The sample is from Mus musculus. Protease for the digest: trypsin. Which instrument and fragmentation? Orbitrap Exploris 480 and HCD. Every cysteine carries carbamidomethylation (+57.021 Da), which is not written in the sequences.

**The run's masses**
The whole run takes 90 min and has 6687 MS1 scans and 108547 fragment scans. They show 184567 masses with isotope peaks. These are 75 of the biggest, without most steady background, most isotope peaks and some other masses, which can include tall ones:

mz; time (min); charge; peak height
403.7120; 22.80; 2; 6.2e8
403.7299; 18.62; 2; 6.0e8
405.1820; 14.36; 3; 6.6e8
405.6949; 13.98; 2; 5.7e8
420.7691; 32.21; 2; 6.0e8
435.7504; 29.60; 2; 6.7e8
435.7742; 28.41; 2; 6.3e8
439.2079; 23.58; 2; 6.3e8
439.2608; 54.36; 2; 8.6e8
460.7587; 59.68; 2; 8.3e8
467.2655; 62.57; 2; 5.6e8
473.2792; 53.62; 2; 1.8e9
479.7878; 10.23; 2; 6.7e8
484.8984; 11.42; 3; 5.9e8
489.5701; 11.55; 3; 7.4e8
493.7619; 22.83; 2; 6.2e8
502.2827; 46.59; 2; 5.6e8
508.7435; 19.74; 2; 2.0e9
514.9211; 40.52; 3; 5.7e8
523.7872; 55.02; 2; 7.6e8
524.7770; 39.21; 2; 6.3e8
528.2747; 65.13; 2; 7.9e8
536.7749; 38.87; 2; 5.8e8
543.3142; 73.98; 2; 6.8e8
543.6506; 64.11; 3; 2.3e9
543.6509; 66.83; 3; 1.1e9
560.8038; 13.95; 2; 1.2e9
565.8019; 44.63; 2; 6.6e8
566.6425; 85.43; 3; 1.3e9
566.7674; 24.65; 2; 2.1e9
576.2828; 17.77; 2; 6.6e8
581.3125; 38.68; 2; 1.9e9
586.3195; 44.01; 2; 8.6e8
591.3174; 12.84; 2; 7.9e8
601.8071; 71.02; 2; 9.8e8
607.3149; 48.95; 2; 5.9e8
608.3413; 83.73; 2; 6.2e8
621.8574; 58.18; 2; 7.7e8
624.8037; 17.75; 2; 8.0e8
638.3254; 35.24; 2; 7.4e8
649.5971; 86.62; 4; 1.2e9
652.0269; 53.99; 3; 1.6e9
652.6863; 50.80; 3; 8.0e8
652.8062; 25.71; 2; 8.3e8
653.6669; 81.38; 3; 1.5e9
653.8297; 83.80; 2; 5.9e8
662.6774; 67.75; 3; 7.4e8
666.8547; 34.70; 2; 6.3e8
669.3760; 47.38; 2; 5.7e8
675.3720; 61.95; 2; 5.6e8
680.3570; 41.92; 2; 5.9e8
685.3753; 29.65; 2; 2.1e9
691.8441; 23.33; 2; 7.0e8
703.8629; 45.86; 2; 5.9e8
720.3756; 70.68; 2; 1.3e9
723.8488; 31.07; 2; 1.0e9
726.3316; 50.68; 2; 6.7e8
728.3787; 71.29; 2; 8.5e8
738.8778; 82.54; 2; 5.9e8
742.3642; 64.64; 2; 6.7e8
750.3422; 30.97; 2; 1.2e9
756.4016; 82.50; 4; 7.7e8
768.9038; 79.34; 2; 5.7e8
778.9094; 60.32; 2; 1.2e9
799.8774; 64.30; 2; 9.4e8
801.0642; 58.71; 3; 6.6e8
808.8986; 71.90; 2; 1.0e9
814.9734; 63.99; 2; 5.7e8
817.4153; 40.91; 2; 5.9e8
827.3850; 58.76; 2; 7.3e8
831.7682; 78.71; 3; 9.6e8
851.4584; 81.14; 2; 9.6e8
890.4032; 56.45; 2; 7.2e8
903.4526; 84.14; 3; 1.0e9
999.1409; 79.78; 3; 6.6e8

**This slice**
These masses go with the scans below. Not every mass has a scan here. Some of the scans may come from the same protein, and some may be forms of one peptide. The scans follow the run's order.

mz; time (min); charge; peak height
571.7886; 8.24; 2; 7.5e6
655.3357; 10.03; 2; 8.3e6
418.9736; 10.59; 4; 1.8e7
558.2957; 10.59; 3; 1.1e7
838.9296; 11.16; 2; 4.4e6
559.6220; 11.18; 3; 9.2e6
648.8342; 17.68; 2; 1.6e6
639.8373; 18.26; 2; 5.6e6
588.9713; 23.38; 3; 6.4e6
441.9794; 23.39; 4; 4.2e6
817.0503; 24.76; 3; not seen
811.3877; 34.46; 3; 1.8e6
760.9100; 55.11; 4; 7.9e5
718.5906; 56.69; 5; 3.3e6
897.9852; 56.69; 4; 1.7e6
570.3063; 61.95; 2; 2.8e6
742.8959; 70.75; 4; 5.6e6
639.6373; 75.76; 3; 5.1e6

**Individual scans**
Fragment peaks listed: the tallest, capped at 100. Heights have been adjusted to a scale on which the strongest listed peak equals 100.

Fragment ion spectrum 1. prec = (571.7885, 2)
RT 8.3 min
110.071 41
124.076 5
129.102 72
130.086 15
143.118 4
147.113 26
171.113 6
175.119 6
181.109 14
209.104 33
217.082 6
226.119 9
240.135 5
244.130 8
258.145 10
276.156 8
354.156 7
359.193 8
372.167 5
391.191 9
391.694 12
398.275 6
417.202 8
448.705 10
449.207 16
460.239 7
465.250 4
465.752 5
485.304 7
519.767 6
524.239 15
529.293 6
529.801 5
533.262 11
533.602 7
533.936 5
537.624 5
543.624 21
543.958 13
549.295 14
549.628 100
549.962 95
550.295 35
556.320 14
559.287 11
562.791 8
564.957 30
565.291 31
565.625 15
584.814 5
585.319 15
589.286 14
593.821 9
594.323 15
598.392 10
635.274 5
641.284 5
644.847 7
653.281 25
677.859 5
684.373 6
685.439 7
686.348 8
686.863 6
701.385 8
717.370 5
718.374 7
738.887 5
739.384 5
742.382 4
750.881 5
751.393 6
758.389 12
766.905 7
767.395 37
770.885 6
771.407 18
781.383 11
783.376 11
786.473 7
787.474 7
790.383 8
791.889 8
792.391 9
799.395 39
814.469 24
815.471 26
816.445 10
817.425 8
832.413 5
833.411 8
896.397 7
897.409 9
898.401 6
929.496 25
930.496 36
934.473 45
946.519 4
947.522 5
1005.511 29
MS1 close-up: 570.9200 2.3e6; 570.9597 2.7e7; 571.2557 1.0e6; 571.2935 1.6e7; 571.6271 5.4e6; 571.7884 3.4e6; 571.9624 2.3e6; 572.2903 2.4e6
Leading candidate: HAYSQPGVQR
Assignment confidence: good, 90%
What each peak is: 110.071 imm. H; 175.119 y1; 181.109 a2; 209.104 b2; 354.156 b3-H2O; 372.167 b3; 556.320 y5; 684.373 y6; 771.407 y7; 934.473 y8; 1005.511 y9

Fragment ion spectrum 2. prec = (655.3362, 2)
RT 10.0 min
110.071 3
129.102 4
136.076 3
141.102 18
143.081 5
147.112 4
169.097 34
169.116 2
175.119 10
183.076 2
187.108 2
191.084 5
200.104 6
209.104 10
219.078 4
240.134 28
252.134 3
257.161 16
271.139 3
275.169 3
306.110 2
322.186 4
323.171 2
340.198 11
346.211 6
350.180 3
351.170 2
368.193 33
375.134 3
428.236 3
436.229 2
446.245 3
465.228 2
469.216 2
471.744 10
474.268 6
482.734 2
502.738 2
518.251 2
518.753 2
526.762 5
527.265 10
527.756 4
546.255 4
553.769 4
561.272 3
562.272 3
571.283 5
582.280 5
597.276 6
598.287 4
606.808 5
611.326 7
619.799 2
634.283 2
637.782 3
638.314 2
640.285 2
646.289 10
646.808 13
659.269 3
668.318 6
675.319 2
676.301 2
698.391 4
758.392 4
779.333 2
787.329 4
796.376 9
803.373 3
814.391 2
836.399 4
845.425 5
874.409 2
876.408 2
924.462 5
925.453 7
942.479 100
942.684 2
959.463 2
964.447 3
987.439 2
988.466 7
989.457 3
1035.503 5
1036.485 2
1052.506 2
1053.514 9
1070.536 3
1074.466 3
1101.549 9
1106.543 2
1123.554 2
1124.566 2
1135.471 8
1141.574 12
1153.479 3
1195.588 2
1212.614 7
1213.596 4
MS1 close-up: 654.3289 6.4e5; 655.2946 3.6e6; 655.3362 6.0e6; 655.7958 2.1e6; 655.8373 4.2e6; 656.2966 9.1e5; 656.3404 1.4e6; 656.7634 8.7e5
Leading candidate: PAAQPSFHQAQK
Assignment confidence: firm, 99%
What each peak is: 110.071 imm. H; 129.102 y1-H2O; 141.102 a2; 143.081 internal-AA; 147.112 y1; 169.097 b2; 200.104 internal-AQ; 240.134 b3; 257.161 y2-H2O; 271.139 internal-AAQ; 275.169 y2; 340.198 a4; 346.211 y3; 350.180 b4-H2O; 351.170 b4-NH3; 368.193 b4; 469.216 internal-PSFH; 471.744 y8++; 474.268 y4; 482.734 b9++; 518.251 b10++; 518.753 b10++ M+1; 526.762 y9-H2O++; 527.265 y9-NH3++; 571.283 y10++; 582.280 b11++; 597.276 internal-PSFHQ; 598.287 y11-NH3++; 606.808 y11++; 611.326 y5; 668.318 internal-PSFHQA; 758.392 y6; 836.399 b8; 845.425 y7; 924.462 y8-H2O; 925.453 y8-NH3; 942.479 y8; 1035.503 b10; 1053.514 y9-NH3; 1070.536 y9; 1123.554 y10-H2O; 1124.566 y10-H2O M+1; 1141.574 y10; 1195.588 y11-NH3; 1212.614 y11

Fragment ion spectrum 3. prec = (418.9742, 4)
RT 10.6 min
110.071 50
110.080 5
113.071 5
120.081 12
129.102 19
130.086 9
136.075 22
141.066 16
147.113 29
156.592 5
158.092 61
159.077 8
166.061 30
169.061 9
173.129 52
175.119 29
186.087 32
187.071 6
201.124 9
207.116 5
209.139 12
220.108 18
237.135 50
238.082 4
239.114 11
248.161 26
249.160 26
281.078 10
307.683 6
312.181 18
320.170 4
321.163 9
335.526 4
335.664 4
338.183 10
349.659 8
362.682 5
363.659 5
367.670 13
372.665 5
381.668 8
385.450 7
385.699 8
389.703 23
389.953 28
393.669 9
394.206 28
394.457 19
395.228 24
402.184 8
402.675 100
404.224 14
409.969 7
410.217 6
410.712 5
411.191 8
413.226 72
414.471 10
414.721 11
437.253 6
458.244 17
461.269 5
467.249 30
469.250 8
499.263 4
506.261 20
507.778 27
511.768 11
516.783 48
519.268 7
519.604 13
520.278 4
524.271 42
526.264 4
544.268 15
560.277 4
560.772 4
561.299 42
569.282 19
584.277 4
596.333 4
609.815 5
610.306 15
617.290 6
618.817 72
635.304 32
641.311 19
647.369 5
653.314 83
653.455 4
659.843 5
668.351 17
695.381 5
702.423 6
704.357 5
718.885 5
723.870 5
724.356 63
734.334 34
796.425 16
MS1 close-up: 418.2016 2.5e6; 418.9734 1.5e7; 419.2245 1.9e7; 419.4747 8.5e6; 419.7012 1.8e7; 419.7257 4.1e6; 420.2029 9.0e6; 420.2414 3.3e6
Leading candidate: VHTVVDRPQPMTHR
Assignment confidence: firm, 99%
What each peak is: 110.071 imm. H; 156.592 y2++; 158.092 y1-NH3; 175.119 y1; 207.116 y3++; 209.139 a2; 237.135 b2; 312.181 y2; 320.170 b3-H2O; 321.163 y5++; 338.183 b3; 394.206 y13++++; 394.457 y13++++ M+1; 395.228 b7-H2O++; 404.224 b7++; 413.226 y3; 414.471 parent-H2O++++; 414.721 parent-NH3++++; 437.253 b4; 507.778 b9-H2O++; 511.768 y8++; 516.783 b9++; 526.264 y4-H2O; 544.268 y4; 560.277 y9-H2O++; 560.772 y9-NH3++; 569.282 y9++; 609.815 y10-H2O++; 610.306 y10-NH3++; 618.817 y10++; 641.311 y5; 659.843 y11-NH3++; 668.351 y11++; 718.885 y12++

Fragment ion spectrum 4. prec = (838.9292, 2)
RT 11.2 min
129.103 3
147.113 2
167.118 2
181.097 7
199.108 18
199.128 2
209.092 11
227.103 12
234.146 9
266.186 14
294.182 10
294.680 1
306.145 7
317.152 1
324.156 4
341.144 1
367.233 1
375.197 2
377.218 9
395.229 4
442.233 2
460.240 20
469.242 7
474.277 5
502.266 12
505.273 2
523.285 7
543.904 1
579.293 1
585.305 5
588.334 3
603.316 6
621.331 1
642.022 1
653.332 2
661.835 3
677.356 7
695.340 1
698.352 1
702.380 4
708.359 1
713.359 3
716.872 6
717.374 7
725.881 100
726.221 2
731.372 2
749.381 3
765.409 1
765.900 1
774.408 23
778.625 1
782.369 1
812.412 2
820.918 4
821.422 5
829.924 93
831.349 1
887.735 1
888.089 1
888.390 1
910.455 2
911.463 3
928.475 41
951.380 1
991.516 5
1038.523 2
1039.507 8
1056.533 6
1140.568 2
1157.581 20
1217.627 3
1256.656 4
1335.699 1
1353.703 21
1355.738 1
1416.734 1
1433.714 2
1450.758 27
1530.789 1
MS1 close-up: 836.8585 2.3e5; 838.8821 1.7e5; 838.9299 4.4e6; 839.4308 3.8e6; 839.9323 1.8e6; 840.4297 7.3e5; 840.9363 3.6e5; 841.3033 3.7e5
Leading candidate: EPPPVTQPENKPESK
Assignment confidence: firm, 99%
What each peak is: 129.103 y1-H2O; 147.113 y1; 199.108 a2; 209.092 b2-H2O; 227.103 b2; 234.146 y2; 294.182 internal-PPV; 306.145 b3-H2O; 324.156 b3; 341.144 internal-PEN; 395.229 internal-PPVT; 442.233 y4-H2O; 460.240 y4; 469.242 internal-PENK; 502.266 b5-H2O; 523.285 internal-PPVTQ; 579.293 y10++; 588.334 y5; 603.316 b6-H2O; 621.331 b6; 677.356 y12++; 695.340 internal-PENKPE; 702.380 y6; 713.359 b13-H2O++; 716.872 y13-H2O++; 717.374 y13-NH3++; 725.881 y13++; 731.372 b7-H2O; 749.381 b7; 765.409 y14-H2O++; 765.900 y14-NH3++; 774.408 y14++; 829.924 parent-H2O++; 928.475 y8; 1038.523 y9-H2O; 1039.507 y9-NH3; 1056.533 y9; 1157.581 y10; 1217.627 b11; 1256.656 y11; 1335.699 y12-H2O; 1353.703 y12; 1450.758 y13; 1530.789 y14-NH3

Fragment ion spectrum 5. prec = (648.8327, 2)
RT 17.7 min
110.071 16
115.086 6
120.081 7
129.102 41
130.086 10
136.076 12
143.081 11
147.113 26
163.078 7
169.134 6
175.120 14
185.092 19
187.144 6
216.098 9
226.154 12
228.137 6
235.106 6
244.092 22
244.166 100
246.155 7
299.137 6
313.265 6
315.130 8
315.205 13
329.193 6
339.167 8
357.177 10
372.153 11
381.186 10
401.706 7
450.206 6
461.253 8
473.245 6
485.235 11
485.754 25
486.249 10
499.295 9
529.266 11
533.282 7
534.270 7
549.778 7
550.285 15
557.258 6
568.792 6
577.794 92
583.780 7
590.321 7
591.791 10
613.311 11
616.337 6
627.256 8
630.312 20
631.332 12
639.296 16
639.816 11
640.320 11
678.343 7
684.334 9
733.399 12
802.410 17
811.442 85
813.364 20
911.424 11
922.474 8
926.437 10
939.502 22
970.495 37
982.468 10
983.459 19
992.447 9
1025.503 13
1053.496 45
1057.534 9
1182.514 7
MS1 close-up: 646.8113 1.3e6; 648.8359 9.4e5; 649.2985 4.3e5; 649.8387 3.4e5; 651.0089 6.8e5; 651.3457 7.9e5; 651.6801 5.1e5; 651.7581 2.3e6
Leading candidate: AAPSPAPAEPAAPK and a sodium ion in place of a proton (+21.982 Da), position not fixed by the fragments
Assignment confidence: good, 90%
What each peak is: 115.086 a2; 129.102 y1-H2O; 130.086 y1-NH3; 143.081 b2; 147.113 y1; 185.092 internal-PS; 226.154 y2-H2O; 244.166 y2; 315.205 y3; 401.706 y8++; 485.754 y10++; 529.266 y11++; 568.792 y12-H2O++; 577.794 y12++; 613.311 y13++; 640.320 parent-NH3++; 802.410 y8; 911.424 b10; 970.495 y10; 982.468 b11; 1025.503 a12; 1053.496 b12; 1057.534 y11

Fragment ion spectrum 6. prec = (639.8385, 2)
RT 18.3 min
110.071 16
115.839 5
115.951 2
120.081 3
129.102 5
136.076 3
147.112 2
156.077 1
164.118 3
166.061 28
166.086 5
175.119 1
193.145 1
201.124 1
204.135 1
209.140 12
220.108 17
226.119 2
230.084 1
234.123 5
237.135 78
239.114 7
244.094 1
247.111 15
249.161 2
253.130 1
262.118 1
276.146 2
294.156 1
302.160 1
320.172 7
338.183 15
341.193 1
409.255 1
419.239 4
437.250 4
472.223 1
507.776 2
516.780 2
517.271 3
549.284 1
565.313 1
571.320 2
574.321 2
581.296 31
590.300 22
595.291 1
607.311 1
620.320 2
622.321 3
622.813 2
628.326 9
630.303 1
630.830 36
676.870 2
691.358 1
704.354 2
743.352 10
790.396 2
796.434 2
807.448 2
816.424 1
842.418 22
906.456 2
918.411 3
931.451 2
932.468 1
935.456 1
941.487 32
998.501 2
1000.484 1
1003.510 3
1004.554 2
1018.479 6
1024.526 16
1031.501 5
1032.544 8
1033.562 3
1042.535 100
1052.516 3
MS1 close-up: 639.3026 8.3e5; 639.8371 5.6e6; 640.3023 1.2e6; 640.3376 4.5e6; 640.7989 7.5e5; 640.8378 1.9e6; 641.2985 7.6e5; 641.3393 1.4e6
Relative to scan 3, this peptide measures about 394.21 Da lighter. Shared peaks include that scan's b2, b3, b4 and b9++. Moved by the same mass: scan 3's y5 to 247.111 (y2 here).
Leading candidate: VHTVVDRPQPM
Assignment confidence: firm, 99%
What each peak is: 110.071 imm. H; 201.124 internal-TV; 209.140 a2; 226.119 internal-PQ; 237.135 b2; 239.114 internal-HT; 247.111 y2; 320.172 b3-H2O; 338.183 b3; 409.255 a4; 419.239 b4-H2O; 437.250 b4; 472.223 y4; 507.776 b9-H2O++; 516.780 b9++; 565.313 b10++; 581.296 y10-H2O++; 590.300 y10++; 628.326 y5; 630.830 parent-H2O++; 743.352 y6; 807.448 b7; 842.418 y7; 941.487 y8; 1024.526 y9-H2O; 1042.535 y9

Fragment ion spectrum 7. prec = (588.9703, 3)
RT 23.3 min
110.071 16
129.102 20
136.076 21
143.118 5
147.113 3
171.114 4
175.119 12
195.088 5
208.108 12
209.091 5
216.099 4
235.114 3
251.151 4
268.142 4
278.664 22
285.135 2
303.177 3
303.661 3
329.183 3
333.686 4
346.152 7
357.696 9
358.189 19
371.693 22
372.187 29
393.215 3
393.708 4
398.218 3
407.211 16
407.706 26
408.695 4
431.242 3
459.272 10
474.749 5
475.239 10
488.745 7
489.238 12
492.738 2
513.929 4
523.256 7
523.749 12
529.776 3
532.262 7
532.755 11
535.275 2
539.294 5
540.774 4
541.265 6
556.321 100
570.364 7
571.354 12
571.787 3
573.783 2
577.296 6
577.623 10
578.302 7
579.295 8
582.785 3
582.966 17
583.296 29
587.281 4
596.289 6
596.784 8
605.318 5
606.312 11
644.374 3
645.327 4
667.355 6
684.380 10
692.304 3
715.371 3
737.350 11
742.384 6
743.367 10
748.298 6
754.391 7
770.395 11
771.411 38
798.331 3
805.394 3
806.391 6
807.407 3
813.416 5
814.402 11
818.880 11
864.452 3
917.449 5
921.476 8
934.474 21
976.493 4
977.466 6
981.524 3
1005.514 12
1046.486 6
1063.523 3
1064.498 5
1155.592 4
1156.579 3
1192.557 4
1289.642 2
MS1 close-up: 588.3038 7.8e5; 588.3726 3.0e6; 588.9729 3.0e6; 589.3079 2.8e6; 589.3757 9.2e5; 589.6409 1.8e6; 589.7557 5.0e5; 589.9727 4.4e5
Relative to scan 1, the neutral mass is about 622.33 Da heavier. Shared peaks include that scan's y1, y5, y6, y7, y8 and y9.
Leading candidate: QPHLFHAYSQPGVQR
Assignment confidence: firm, 99%
What each peak is: 110.071 imm. H; 136.076 imm. Y; 175.119 y1; 208.108 b2-H2O; 209.091 b2-NH3; 216.099 internal-SQ; 251.151 internal-HL; 278.664 y5++; 285.135 internal-FH; 303.177 y2; 346.152 b3-NH3; 371.693 b6-H2O++; 372.187 b6-NH3++; 398.218 internal-HLF; 407.211 b7-H2O++; 407.706 b7-NH3++; 459.272 y4; 488.745 b8-H2O++; 489.238 b8-NH3++; 513.929 y13+++; 532.262 b9-H2O++; 532.755 b9-NH3++; 535.275 internal-HLFH; 539.294 y5-NH3; 541.265 b9++; 556.321 y5; 571.787 y10++; 582.966 parent-H2O+++; 583.296 parent-NH3+++; 596.289 b10-H2O++; 596.784 b10-NH3++; 605.318 b5-H2O; 645.327 y11++; 667.355 y6-NH3; 684.380 y6; 742.384 b6-H2O; 743.367 b6-NH3; 754.391 y7-NH3; 770.395 y13++; 771.411 y7; 813.416 b7-H2O; 814.402 b7-NH3; 917.449 y8-NH3; 934.474 y8; 977.466 b8-NH3; 1005.514 y9; 1064.498 b9-NH3; 1192.557 b10-NH3; 1289.642 y11

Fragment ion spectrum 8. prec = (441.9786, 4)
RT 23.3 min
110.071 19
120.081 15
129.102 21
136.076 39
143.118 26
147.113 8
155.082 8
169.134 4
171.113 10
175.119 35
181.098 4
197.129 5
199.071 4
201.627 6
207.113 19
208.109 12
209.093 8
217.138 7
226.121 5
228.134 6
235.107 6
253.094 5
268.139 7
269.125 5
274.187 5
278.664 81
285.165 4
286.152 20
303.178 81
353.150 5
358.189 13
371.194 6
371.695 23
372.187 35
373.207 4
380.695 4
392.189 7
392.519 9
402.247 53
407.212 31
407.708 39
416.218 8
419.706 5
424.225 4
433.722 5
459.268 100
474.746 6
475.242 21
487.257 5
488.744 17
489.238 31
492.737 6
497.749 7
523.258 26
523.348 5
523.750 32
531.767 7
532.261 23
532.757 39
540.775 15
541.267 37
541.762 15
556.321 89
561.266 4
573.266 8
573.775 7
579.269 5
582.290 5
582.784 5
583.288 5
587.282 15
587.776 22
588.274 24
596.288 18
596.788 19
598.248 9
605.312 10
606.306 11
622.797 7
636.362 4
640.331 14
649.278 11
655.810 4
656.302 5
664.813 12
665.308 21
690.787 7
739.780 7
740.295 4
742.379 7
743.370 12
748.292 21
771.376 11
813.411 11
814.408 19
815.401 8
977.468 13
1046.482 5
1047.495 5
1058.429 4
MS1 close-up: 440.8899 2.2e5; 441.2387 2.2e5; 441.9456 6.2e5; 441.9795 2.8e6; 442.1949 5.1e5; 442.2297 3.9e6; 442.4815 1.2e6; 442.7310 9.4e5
The same neutral mass as scan 7, in a different charge state and at about the same time. Shared peaks include that scan's b9++, y1, y2, y4, y5 and y5++.
Leading candidate: QPHLFHAYSQPGVQR
Assignment confidence: firm, 99%
What each peak is: 110.071 imm. H; 120.081 imm. F; 136.076 imm. Y; 155.082 internal-PG; 175.119 y1; 201.627 y3++; 207.113 internal-AY-CO; 208.109 b2-H2O; 209.093 b2-NH3; 226.121 b2; 228.134 internal-VQ; 235.107 internal-AY; 278.664 y5++; 285.165 y2-H2O; 286.152 y2-NH3; 303.178 y2; 371.695 b6-H2O++; 372.187 b6-NH3++; 380.695 b6++; 402.247 y3; 407.212 b7-H2O++; 407.708 b7-NH3++; 416.218 b7++; 459.268 y4; 488.744 b8-H2O++; 489.238 b8-NH3++; 497.749 b8++; 532.261 b9-H2O++; 532.757 b9-NH3++; 541.267 b9++; 556.321 y5; 596.288 b10-H2O++; 596.788 b10-H2O++ M+1; 606.306 b5-NH3; 742.379 b6-H2O; 743.370 b6-NH3; 813.411 b7-H2O; 814.408 b7-NH3; 977.468 b8-NH3

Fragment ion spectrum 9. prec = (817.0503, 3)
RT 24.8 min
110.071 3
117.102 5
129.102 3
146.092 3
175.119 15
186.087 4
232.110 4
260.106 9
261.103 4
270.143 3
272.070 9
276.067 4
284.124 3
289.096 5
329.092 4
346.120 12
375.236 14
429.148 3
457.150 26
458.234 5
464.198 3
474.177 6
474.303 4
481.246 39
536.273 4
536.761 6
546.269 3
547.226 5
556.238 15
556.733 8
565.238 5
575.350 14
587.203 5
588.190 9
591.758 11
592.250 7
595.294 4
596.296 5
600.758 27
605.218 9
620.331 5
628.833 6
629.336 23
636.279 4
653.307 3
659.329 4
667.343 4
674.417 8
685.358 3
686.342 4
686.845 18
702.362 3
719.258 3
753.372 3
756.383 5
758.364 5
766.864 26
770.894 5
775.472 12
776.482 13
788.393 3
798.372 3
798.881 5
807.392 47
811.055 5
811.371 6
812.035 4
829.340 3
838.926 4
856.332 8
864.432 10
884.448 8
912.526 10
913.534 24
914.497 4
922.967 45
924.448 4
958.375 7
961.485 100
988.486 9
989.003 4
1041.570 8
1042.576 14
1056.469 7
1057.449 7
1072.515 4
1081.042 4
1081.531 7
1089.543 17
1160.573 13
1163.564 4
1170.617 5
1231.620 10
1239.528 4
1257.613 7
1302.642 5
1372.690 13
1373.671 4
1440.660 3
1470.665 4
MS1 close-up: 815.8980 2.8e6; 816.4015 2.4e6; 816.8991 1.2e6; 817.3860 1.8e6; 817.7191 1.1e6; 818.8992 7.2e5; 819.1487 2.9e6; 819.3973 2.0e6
Leading candidate: QCGQMPATATTAAAQPPTAHGPER
Assignment confidence: firm, 99%
What each peak is: 110.071 imm. H; 175.119 y1; 186.087 internal-GQ; 261.103 a2; 270.143 internal-PAT; 272.070 b2-NH3; 284.124 internal-GPE; 289.096 b2; 329.092 b3-NH3; 346.120 b3; 457.150 b4-NH3; 458.234 y4; 474.177 b4; 481.246 y9++; 536.273 y10-H2O++; 536.761 y10-NH3++; 587.203 b5-H2O; 588.190 b5-NH3; 595.294 y5; 605.218 b5; 702.362 y14++; 788.393 y16++; 811.371 parent-NH3+++; 838.926 y17++; 864.432 y8; 922.967 y19++; 961.485 y9; 988.486 y20++; 1072.515 y10-NH3; 1089.543 y10; 1160.573 y11; 1231.620 y12
Probable co-eluting peptide: VCDSQEHTVTVSLR (2+, m/z 815.90): 260.106 b2; 375.236 y3; 474.303 y4; 575.350 y5; 674.417 y6; 775.472 y7; 912.526 y8; 1041.570 y9

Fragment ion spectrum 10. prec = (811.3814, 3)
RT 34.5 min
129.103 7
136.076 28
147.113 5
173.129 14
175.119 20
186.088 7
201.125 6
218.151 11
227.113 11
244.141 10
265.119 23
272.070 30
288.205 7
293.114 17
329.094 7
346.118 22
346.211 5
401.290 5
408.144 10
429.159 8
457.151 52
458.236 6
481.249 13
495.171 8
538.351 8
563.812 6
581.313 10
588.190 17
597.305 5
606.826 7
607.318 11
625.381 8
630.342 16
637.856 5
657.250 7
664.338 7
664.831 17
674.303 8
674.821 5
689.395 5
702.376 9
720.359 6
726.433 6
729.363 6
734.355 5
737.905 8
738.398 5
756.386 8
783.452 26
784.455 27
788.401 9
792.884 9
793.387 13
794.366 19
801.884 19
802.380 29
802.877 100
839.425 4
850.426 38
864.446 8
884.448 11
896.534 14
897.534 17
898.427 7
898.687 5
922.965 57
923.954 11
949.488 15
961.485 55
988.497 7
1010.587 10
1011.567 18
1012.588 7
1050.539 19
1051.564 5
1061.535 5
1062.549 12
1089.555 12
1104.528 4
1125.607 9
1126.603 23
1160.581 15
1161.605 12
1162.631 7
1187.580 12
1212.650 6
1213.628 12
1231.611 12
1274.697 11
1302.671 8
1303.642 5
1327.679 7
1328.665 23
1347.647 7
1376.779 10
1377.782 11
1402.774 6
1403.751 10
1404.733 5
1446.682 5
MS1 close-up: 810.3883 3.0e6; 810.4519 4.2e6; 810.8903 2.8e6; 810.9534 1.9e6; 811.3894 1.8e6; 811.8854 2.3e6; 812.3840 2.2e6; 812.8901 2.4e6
Against scan 9, the neutral mass is about 17.01 Da lighter. The peaks in common include scan 9's y9, y9++, y10, y11, y12, y16++, y19++ and y20++.
Leading candidate: [Gln->pyro-Glu]-QCGQMPATATTAAAQPPTAHGPER
Assignment confidence: good, 90%
What each peak is: 175.119 y1; 272.070 b2; 329.094 b3; 346.118 internal-CGQ; 429.159 a4; 457.151 b4; 458.236 y4; 481.249 y9++; 588.190 b5; 607.318 y12-H2O++; 788.401 y16++; 864.446 y8; 922.965 y19++; 961.485 y9; 988.497 y20++; 1089.555 y10; 1160.581 y11; 1213.628 y12-H2O; 1231.611 y12; 1302.671 y13

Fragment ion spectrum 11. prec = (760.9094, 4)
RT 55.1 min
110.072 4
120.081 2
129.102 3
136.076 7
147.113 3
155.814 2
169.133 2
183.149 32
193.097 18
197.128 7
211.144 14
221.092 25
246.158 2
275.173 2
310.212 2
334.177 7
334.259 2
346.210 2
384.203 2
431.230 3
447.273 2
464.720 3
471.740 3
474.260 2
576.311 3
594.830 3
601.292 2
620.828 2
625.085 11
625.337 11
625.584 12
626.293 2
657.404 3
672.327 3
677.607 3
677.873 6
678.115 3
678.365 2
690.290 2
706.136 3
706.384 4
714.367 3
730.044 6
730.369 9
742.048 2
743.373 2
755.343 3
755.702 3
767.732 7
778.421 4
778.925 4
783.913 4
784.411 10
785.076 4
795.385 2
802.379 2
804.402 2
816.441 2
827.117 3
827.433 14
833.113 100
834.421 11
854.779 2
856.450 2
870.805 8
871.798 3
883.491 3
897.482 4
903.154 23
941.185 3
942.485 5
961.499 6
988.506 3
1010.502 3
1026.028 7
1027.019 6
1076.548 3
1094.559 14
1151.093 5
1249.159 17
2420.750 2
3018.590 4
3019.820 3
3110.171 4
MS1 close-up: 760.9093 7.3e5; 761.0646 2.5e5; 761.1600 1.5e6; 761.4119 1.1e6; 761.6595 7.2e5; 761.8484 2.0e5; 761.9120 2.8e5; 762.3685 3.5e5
Compared with scan 2, this peptide measures about 1730.95 Da heavier. Recurring here: scan 2's y1, y2, y3, y8 and y8++.
Leading candidate: GYIPIPVIHEQNITRPAAQPSFHQAQK
Assignment confidence: firm, 99%
What each peak is: 110.072 imm. H; 120.081 imm. F; 129.102 y1-H2O; 136.076 imm. Y; 147.113 y1; 169.133 internal-PV-CO; 183.149 internal-IP-CO; 193.097 a2; 197.128 internal-PV; 211.144 internal-IP; 221.092 b2; 275.173 y2; 310.212 internal-IPV; 334.177 b3; 346.210 y3; 431.230 b4; 447.273 internal-PVIH; 471.740 y8++; 730.044 y19+++; 767.732 y20+++; 783.913 y14++; 833.113 y22+++; 856.450 b23+++; 870.805 y23+++; 897.482 y16++; 903.154 y24+++; 942.485 y8; 961.499 y17++; 1026.028 y18++; 1094.559 y19++; 1151.093 y20++; 1249.159 y22++

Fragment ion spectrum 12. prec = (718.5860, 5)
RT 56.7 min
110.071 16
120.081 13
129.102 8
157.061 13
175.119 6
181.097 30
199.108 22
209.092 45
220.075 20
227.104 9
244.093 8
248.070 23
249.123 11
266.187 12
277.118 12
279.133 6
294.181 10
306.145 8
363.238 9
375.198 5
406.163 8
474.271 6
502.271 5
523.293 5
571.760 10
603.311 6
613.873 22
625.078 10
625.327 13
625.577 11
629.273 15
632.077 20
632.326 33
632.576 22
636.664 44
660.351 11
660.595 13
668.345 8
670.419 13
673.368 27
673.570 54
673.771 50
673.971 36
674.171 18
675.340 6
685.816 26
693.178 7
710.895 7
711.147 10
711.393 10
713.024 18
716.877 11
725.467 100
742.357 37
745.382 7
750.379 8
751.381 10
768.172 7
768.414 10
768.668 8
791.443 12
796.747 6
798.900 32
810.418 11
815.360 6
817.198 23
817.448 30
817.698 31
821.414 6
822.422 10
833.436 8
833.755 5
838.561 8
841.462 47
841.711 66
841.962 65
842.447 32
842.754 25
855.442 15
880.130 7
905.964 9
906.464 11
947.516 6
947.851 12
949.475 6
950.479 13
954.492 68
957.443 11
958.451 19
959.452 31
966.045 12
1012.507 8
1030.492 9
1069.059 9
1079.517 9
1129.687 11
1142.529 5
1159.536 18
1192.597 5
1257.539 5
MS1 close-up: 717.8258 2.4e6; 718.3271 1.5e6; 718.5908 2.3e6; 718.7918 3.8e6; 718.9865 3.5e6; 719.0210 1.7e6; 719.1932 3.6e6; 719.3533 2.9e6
Leading candidate: EPPPVTQPENKPESKPGPAGPDLPPGHIPIQVIR
Assignment confidence: good, 90%
What each peak is: 110.071 imm. H; 175.119 y1; 199.108 a2; 209.092 b2-H2O; 227.104 b2; 306.145 b3-H2O; 363.238 y6++; 502.271 b5-H2O; 603.311 b6-H2O; 613.873 y11++; 670.419 y12++; 673.368 y32^5; 673.570 y32^5 M+1; 673.771 y32^5 M+2; 673.971 y32^5 M+3; 725.467 y6; 791.443 y23+++; 821.414 b15-NH3++; 838.561 y7; 947.516 y27+++; 947.851 y27+++ M+1; 958.451 b9-NH3; 966.045 y19++; 1129.687 y10
Probable co-eluting peptide: ENLEQAFEVAER (2+, m/z 717.85): 244.093 b2; 375.198 y3; 474.271 y4; 750.379 y6; 949.475 y8

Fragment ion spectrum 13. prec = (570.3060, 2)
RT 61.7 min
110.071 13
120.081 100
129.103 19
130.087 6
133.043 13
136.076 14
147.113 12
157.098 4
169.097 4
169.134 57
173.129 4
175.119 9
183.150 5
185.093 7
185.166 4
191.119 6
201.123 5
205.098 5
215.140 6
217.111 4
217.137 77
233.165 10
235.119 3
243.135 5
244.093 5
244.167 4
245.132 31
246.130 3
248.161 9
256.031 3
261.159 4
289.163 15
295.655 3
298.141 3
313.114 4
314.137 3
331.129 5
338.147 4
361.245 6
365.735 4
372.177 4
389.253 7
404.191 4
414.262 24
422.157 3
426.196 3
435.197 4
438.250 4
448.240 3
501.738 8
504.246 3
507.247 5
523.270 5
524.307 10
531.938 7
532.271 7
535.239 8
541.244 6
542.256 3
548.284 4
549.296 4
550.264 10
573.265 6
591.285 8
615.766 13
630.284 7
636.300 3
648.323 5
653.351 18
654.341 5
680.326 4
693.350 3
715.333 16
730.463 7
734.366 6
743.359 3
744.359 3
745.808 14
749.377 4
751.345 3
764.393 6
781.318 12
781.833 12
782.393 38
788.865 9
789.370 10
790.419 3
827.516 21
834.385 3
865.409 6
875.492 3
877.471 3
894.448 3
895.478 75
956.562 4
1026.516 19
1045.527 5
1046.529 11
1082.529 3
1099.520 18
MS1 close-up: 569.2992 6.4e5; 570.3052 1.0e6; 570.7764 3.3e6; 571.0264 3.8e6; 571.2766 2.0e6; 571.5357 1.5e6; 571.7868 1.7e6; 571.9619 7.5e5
Leading candidate: LMIEEYLTK
Assignment confidence: firm, 99%
What each peak is: 129.103 y1-H2O; 130.087 y1-NH3; 136.076 imm. Y; 147.113 y1; 217.137 a2; 245.132 b2; 248.161 y2; 361.245 y3; 372.177 internal-IEE; 422.157 internal-EEY; 448.240 y7++; 507.247 internal-EYLT; 524.307 y4; 535.239 internal-IEEY; 653.351 y5; 782.393 y6; 877.471 y7-H2O; 895.478 y7; 1026.516 y8

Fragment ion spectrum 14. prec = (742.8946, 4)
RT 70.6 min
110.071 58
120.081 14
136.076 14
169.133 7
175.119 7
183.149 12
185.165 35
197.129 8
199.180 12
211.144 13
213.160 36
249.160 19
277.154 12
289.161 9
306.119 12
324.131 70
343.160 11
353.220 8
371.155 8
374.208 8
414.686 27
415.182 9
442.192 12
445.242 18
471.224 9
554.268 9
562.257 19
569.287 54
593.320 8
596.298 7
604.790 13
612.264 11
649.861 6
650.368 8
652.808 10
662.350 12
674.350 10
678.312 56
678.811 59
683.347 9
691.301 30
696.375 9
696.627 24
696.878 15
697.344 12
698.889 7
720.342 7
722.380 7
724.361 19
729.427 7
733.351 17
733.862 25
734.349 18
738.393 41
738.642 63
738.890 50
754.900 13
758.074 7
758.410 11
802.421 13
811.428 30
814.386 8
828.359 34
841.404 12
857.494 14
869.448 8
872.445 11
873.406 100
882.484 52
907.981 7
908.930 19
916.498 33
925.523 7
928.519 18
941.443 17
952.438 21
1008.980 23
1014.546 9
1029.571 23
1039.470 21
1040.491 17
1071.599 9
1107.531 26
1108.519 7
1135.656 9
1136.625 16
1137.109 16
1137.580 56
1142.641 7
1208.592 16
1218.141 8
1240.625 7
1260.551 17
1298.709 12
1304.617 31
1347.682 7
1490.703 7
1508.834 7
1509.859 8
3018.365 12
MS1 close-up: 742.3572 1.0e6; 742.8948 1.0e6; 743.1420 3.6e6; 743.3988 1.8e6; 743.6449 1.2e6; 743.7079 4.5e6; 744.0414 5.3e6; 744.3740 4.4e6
Leading candidate: EGHPIYPQLRPGYIPIPVLHEGSENR
Assignment confidence: firm, 99%
What each peak is: 110.071 imm. H; 136.076 imm. Y; 175.119 y1; 289.161 y2; 306.119 b3-H2O; 324.131 b3; 374.208 internal-PIY; 414.686 y7++; 471.224 y8++; 562.257 y5; 569.287 y10++; 593.320 y16+++; 674.350 y12++; 691.301 y6; 696.375 y24++++; 696.627 y24++++ M+1; 696.878 y24++++ M+2; 697.344 b6; 722.380 y13-NH3++; 738.393 parent-H2O++++; 738.642 parent-NH3++++; 738.890 parent-NH3++++ M+1; 754.900 b13++; 758.074 y20+++; 758.410 y20+++ M+1; 802.421 b14-H2O++; 811.428 b14++; 828.359 y7; 882.484 y23+++; 907.981 b16-NH3++; 916.498 b16++; 941.443 y8; 1014.546 b18++; 1136.625 y20++; 1137.580 y10; 1218.141 y21++; 1347.682 y12
Probable co-eluting peptide: VDQLTAQLADLAAR (2+, m/z 742.91): 343.160 b3; 729.427 y7; 928.519 y9; 1029.571 y10

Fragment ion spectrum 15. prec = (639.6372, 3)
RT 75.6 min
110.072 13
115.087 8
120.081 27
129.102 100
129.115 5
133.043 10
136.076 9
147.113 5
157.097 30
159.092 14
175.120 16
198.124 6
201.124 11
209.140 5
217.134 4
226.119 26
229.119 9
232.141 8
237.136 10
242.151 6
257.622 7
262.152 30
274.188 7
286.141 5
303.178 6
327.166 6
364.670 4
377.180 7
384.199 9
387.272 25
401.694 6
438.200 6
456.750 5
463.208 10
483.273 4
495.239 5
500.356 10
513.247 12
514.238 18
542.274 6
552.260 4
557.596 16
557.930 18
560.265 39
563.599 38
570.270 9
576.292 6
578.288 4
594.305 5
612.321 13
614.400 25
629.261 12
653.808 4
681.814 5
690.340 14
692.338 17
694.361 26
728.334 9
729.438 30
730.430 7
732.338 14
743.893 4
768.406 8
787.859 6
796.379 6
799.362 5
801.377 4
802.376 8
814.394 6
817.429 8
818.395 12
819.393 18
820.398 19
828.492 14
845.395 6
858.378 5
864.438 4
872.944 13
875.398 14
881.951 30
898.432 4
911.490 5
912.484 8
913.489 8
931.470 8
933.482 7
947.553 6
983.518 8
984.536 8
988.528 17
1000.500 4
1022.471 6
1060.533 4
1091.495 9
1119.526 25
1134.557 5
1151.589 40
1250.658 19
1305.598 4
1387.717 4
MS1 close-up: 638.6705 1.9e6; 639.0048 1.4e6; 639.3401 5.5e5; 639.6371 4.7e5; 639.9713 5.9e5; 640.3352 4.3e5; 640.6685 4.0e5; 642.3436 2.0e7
Leading candidate: IDPQTGWPFFVDHN[Deamidated]SR
Assignment confidence: firm, 99%
What each peak is: 110.072 imm. H; 120.081 imm. F; 129.115 imm. R; 159.092 imm. W; 175.120 y1; 201.124 a2; 229.119 b2; 257.622 y4++; 262.152 y2; 327.166 internal-PQT; 364.670 y6++; 377.180 y3; 438.200 y7++; 514.238 y4; 560.265 y9++; 563.599 y14+++; 570.270 internal-PQTGW; 629.261 y5; 681.814 y11++; 728.334 y6; 732.338 y12++; 787.859 y13-NH3++; 796.379 y13++; 858.378 y7-NH3; 875.398 y7; 1022.471 y8; 1119.526 y9; 1305.598 y10

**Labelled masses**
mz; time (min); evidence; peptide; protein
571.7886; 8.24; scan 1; HAYSQPGVQR; Bag3
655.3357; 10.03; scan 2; PAAQPSFHQAQK; Bag3
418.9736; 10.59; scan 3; VHTVVDRPQPMTHR; Bag3
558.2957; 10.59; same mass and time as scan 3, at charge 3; VHTVVDRPQPMTHR; Bag3
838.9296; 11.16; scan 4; EPPPVTQPENKPESK; Bag3
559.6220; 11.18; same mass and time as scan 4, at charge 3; EPPPVTQPENKPESK; Bag3
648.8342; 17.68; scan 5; AAPSPAPAEPAAPK with a sodium ion in place of a proton (+21.982 Da); the site is not settled; Bag3
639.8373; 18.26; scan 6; VHTVVDRPQPM; Bag3
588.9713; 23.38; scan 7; QPHLFHAYSQPGVQR; Bag3
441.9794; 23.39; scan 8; QPHLFHAYSQPGVQR; Bag3
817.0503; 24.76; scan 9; QCGQMPATATTAAAQPPTAHGPER; Bag3
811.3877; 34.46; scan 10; [Gln->pyro-Glu]-QCGQMPATATTAAAQPPTAHGPER; Bag3
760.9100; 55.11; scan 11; GYIPIPVIHEQNITRPAAQPSFHQAQK; Bag3
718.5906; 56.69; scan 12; EPPPVTQPENKPESKPGPAGPDLPPGHIPIQVIR; Bag3
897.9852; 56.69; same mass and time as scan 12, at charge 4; EPPPVTQPENKPESKPGPAGPDLPPGHIPIQVIR; Bag3
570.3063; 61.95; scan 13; LMIEEYLTK; Bag3
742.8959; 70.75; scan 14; EGHPIYPQLRPGYIPIPVLHEGSENR; Bag3
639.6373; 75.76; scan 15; IDPQTGWPFFVDHN[Deamidated]SR; Bag3

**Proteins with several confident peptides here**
- Scans 1, 2, 3, 4, 5, 6, 7, 8, 9, 10, 11, 12, 13, 14 and 15: 13 peptides of BAG family molecular chaperone regulator 3 (Bag3, Q9JLV1). These scans cover residues 32-47, 83-123, 153-176, 210-236, 301-348, 401-414 and 457-465 of its 577 residues.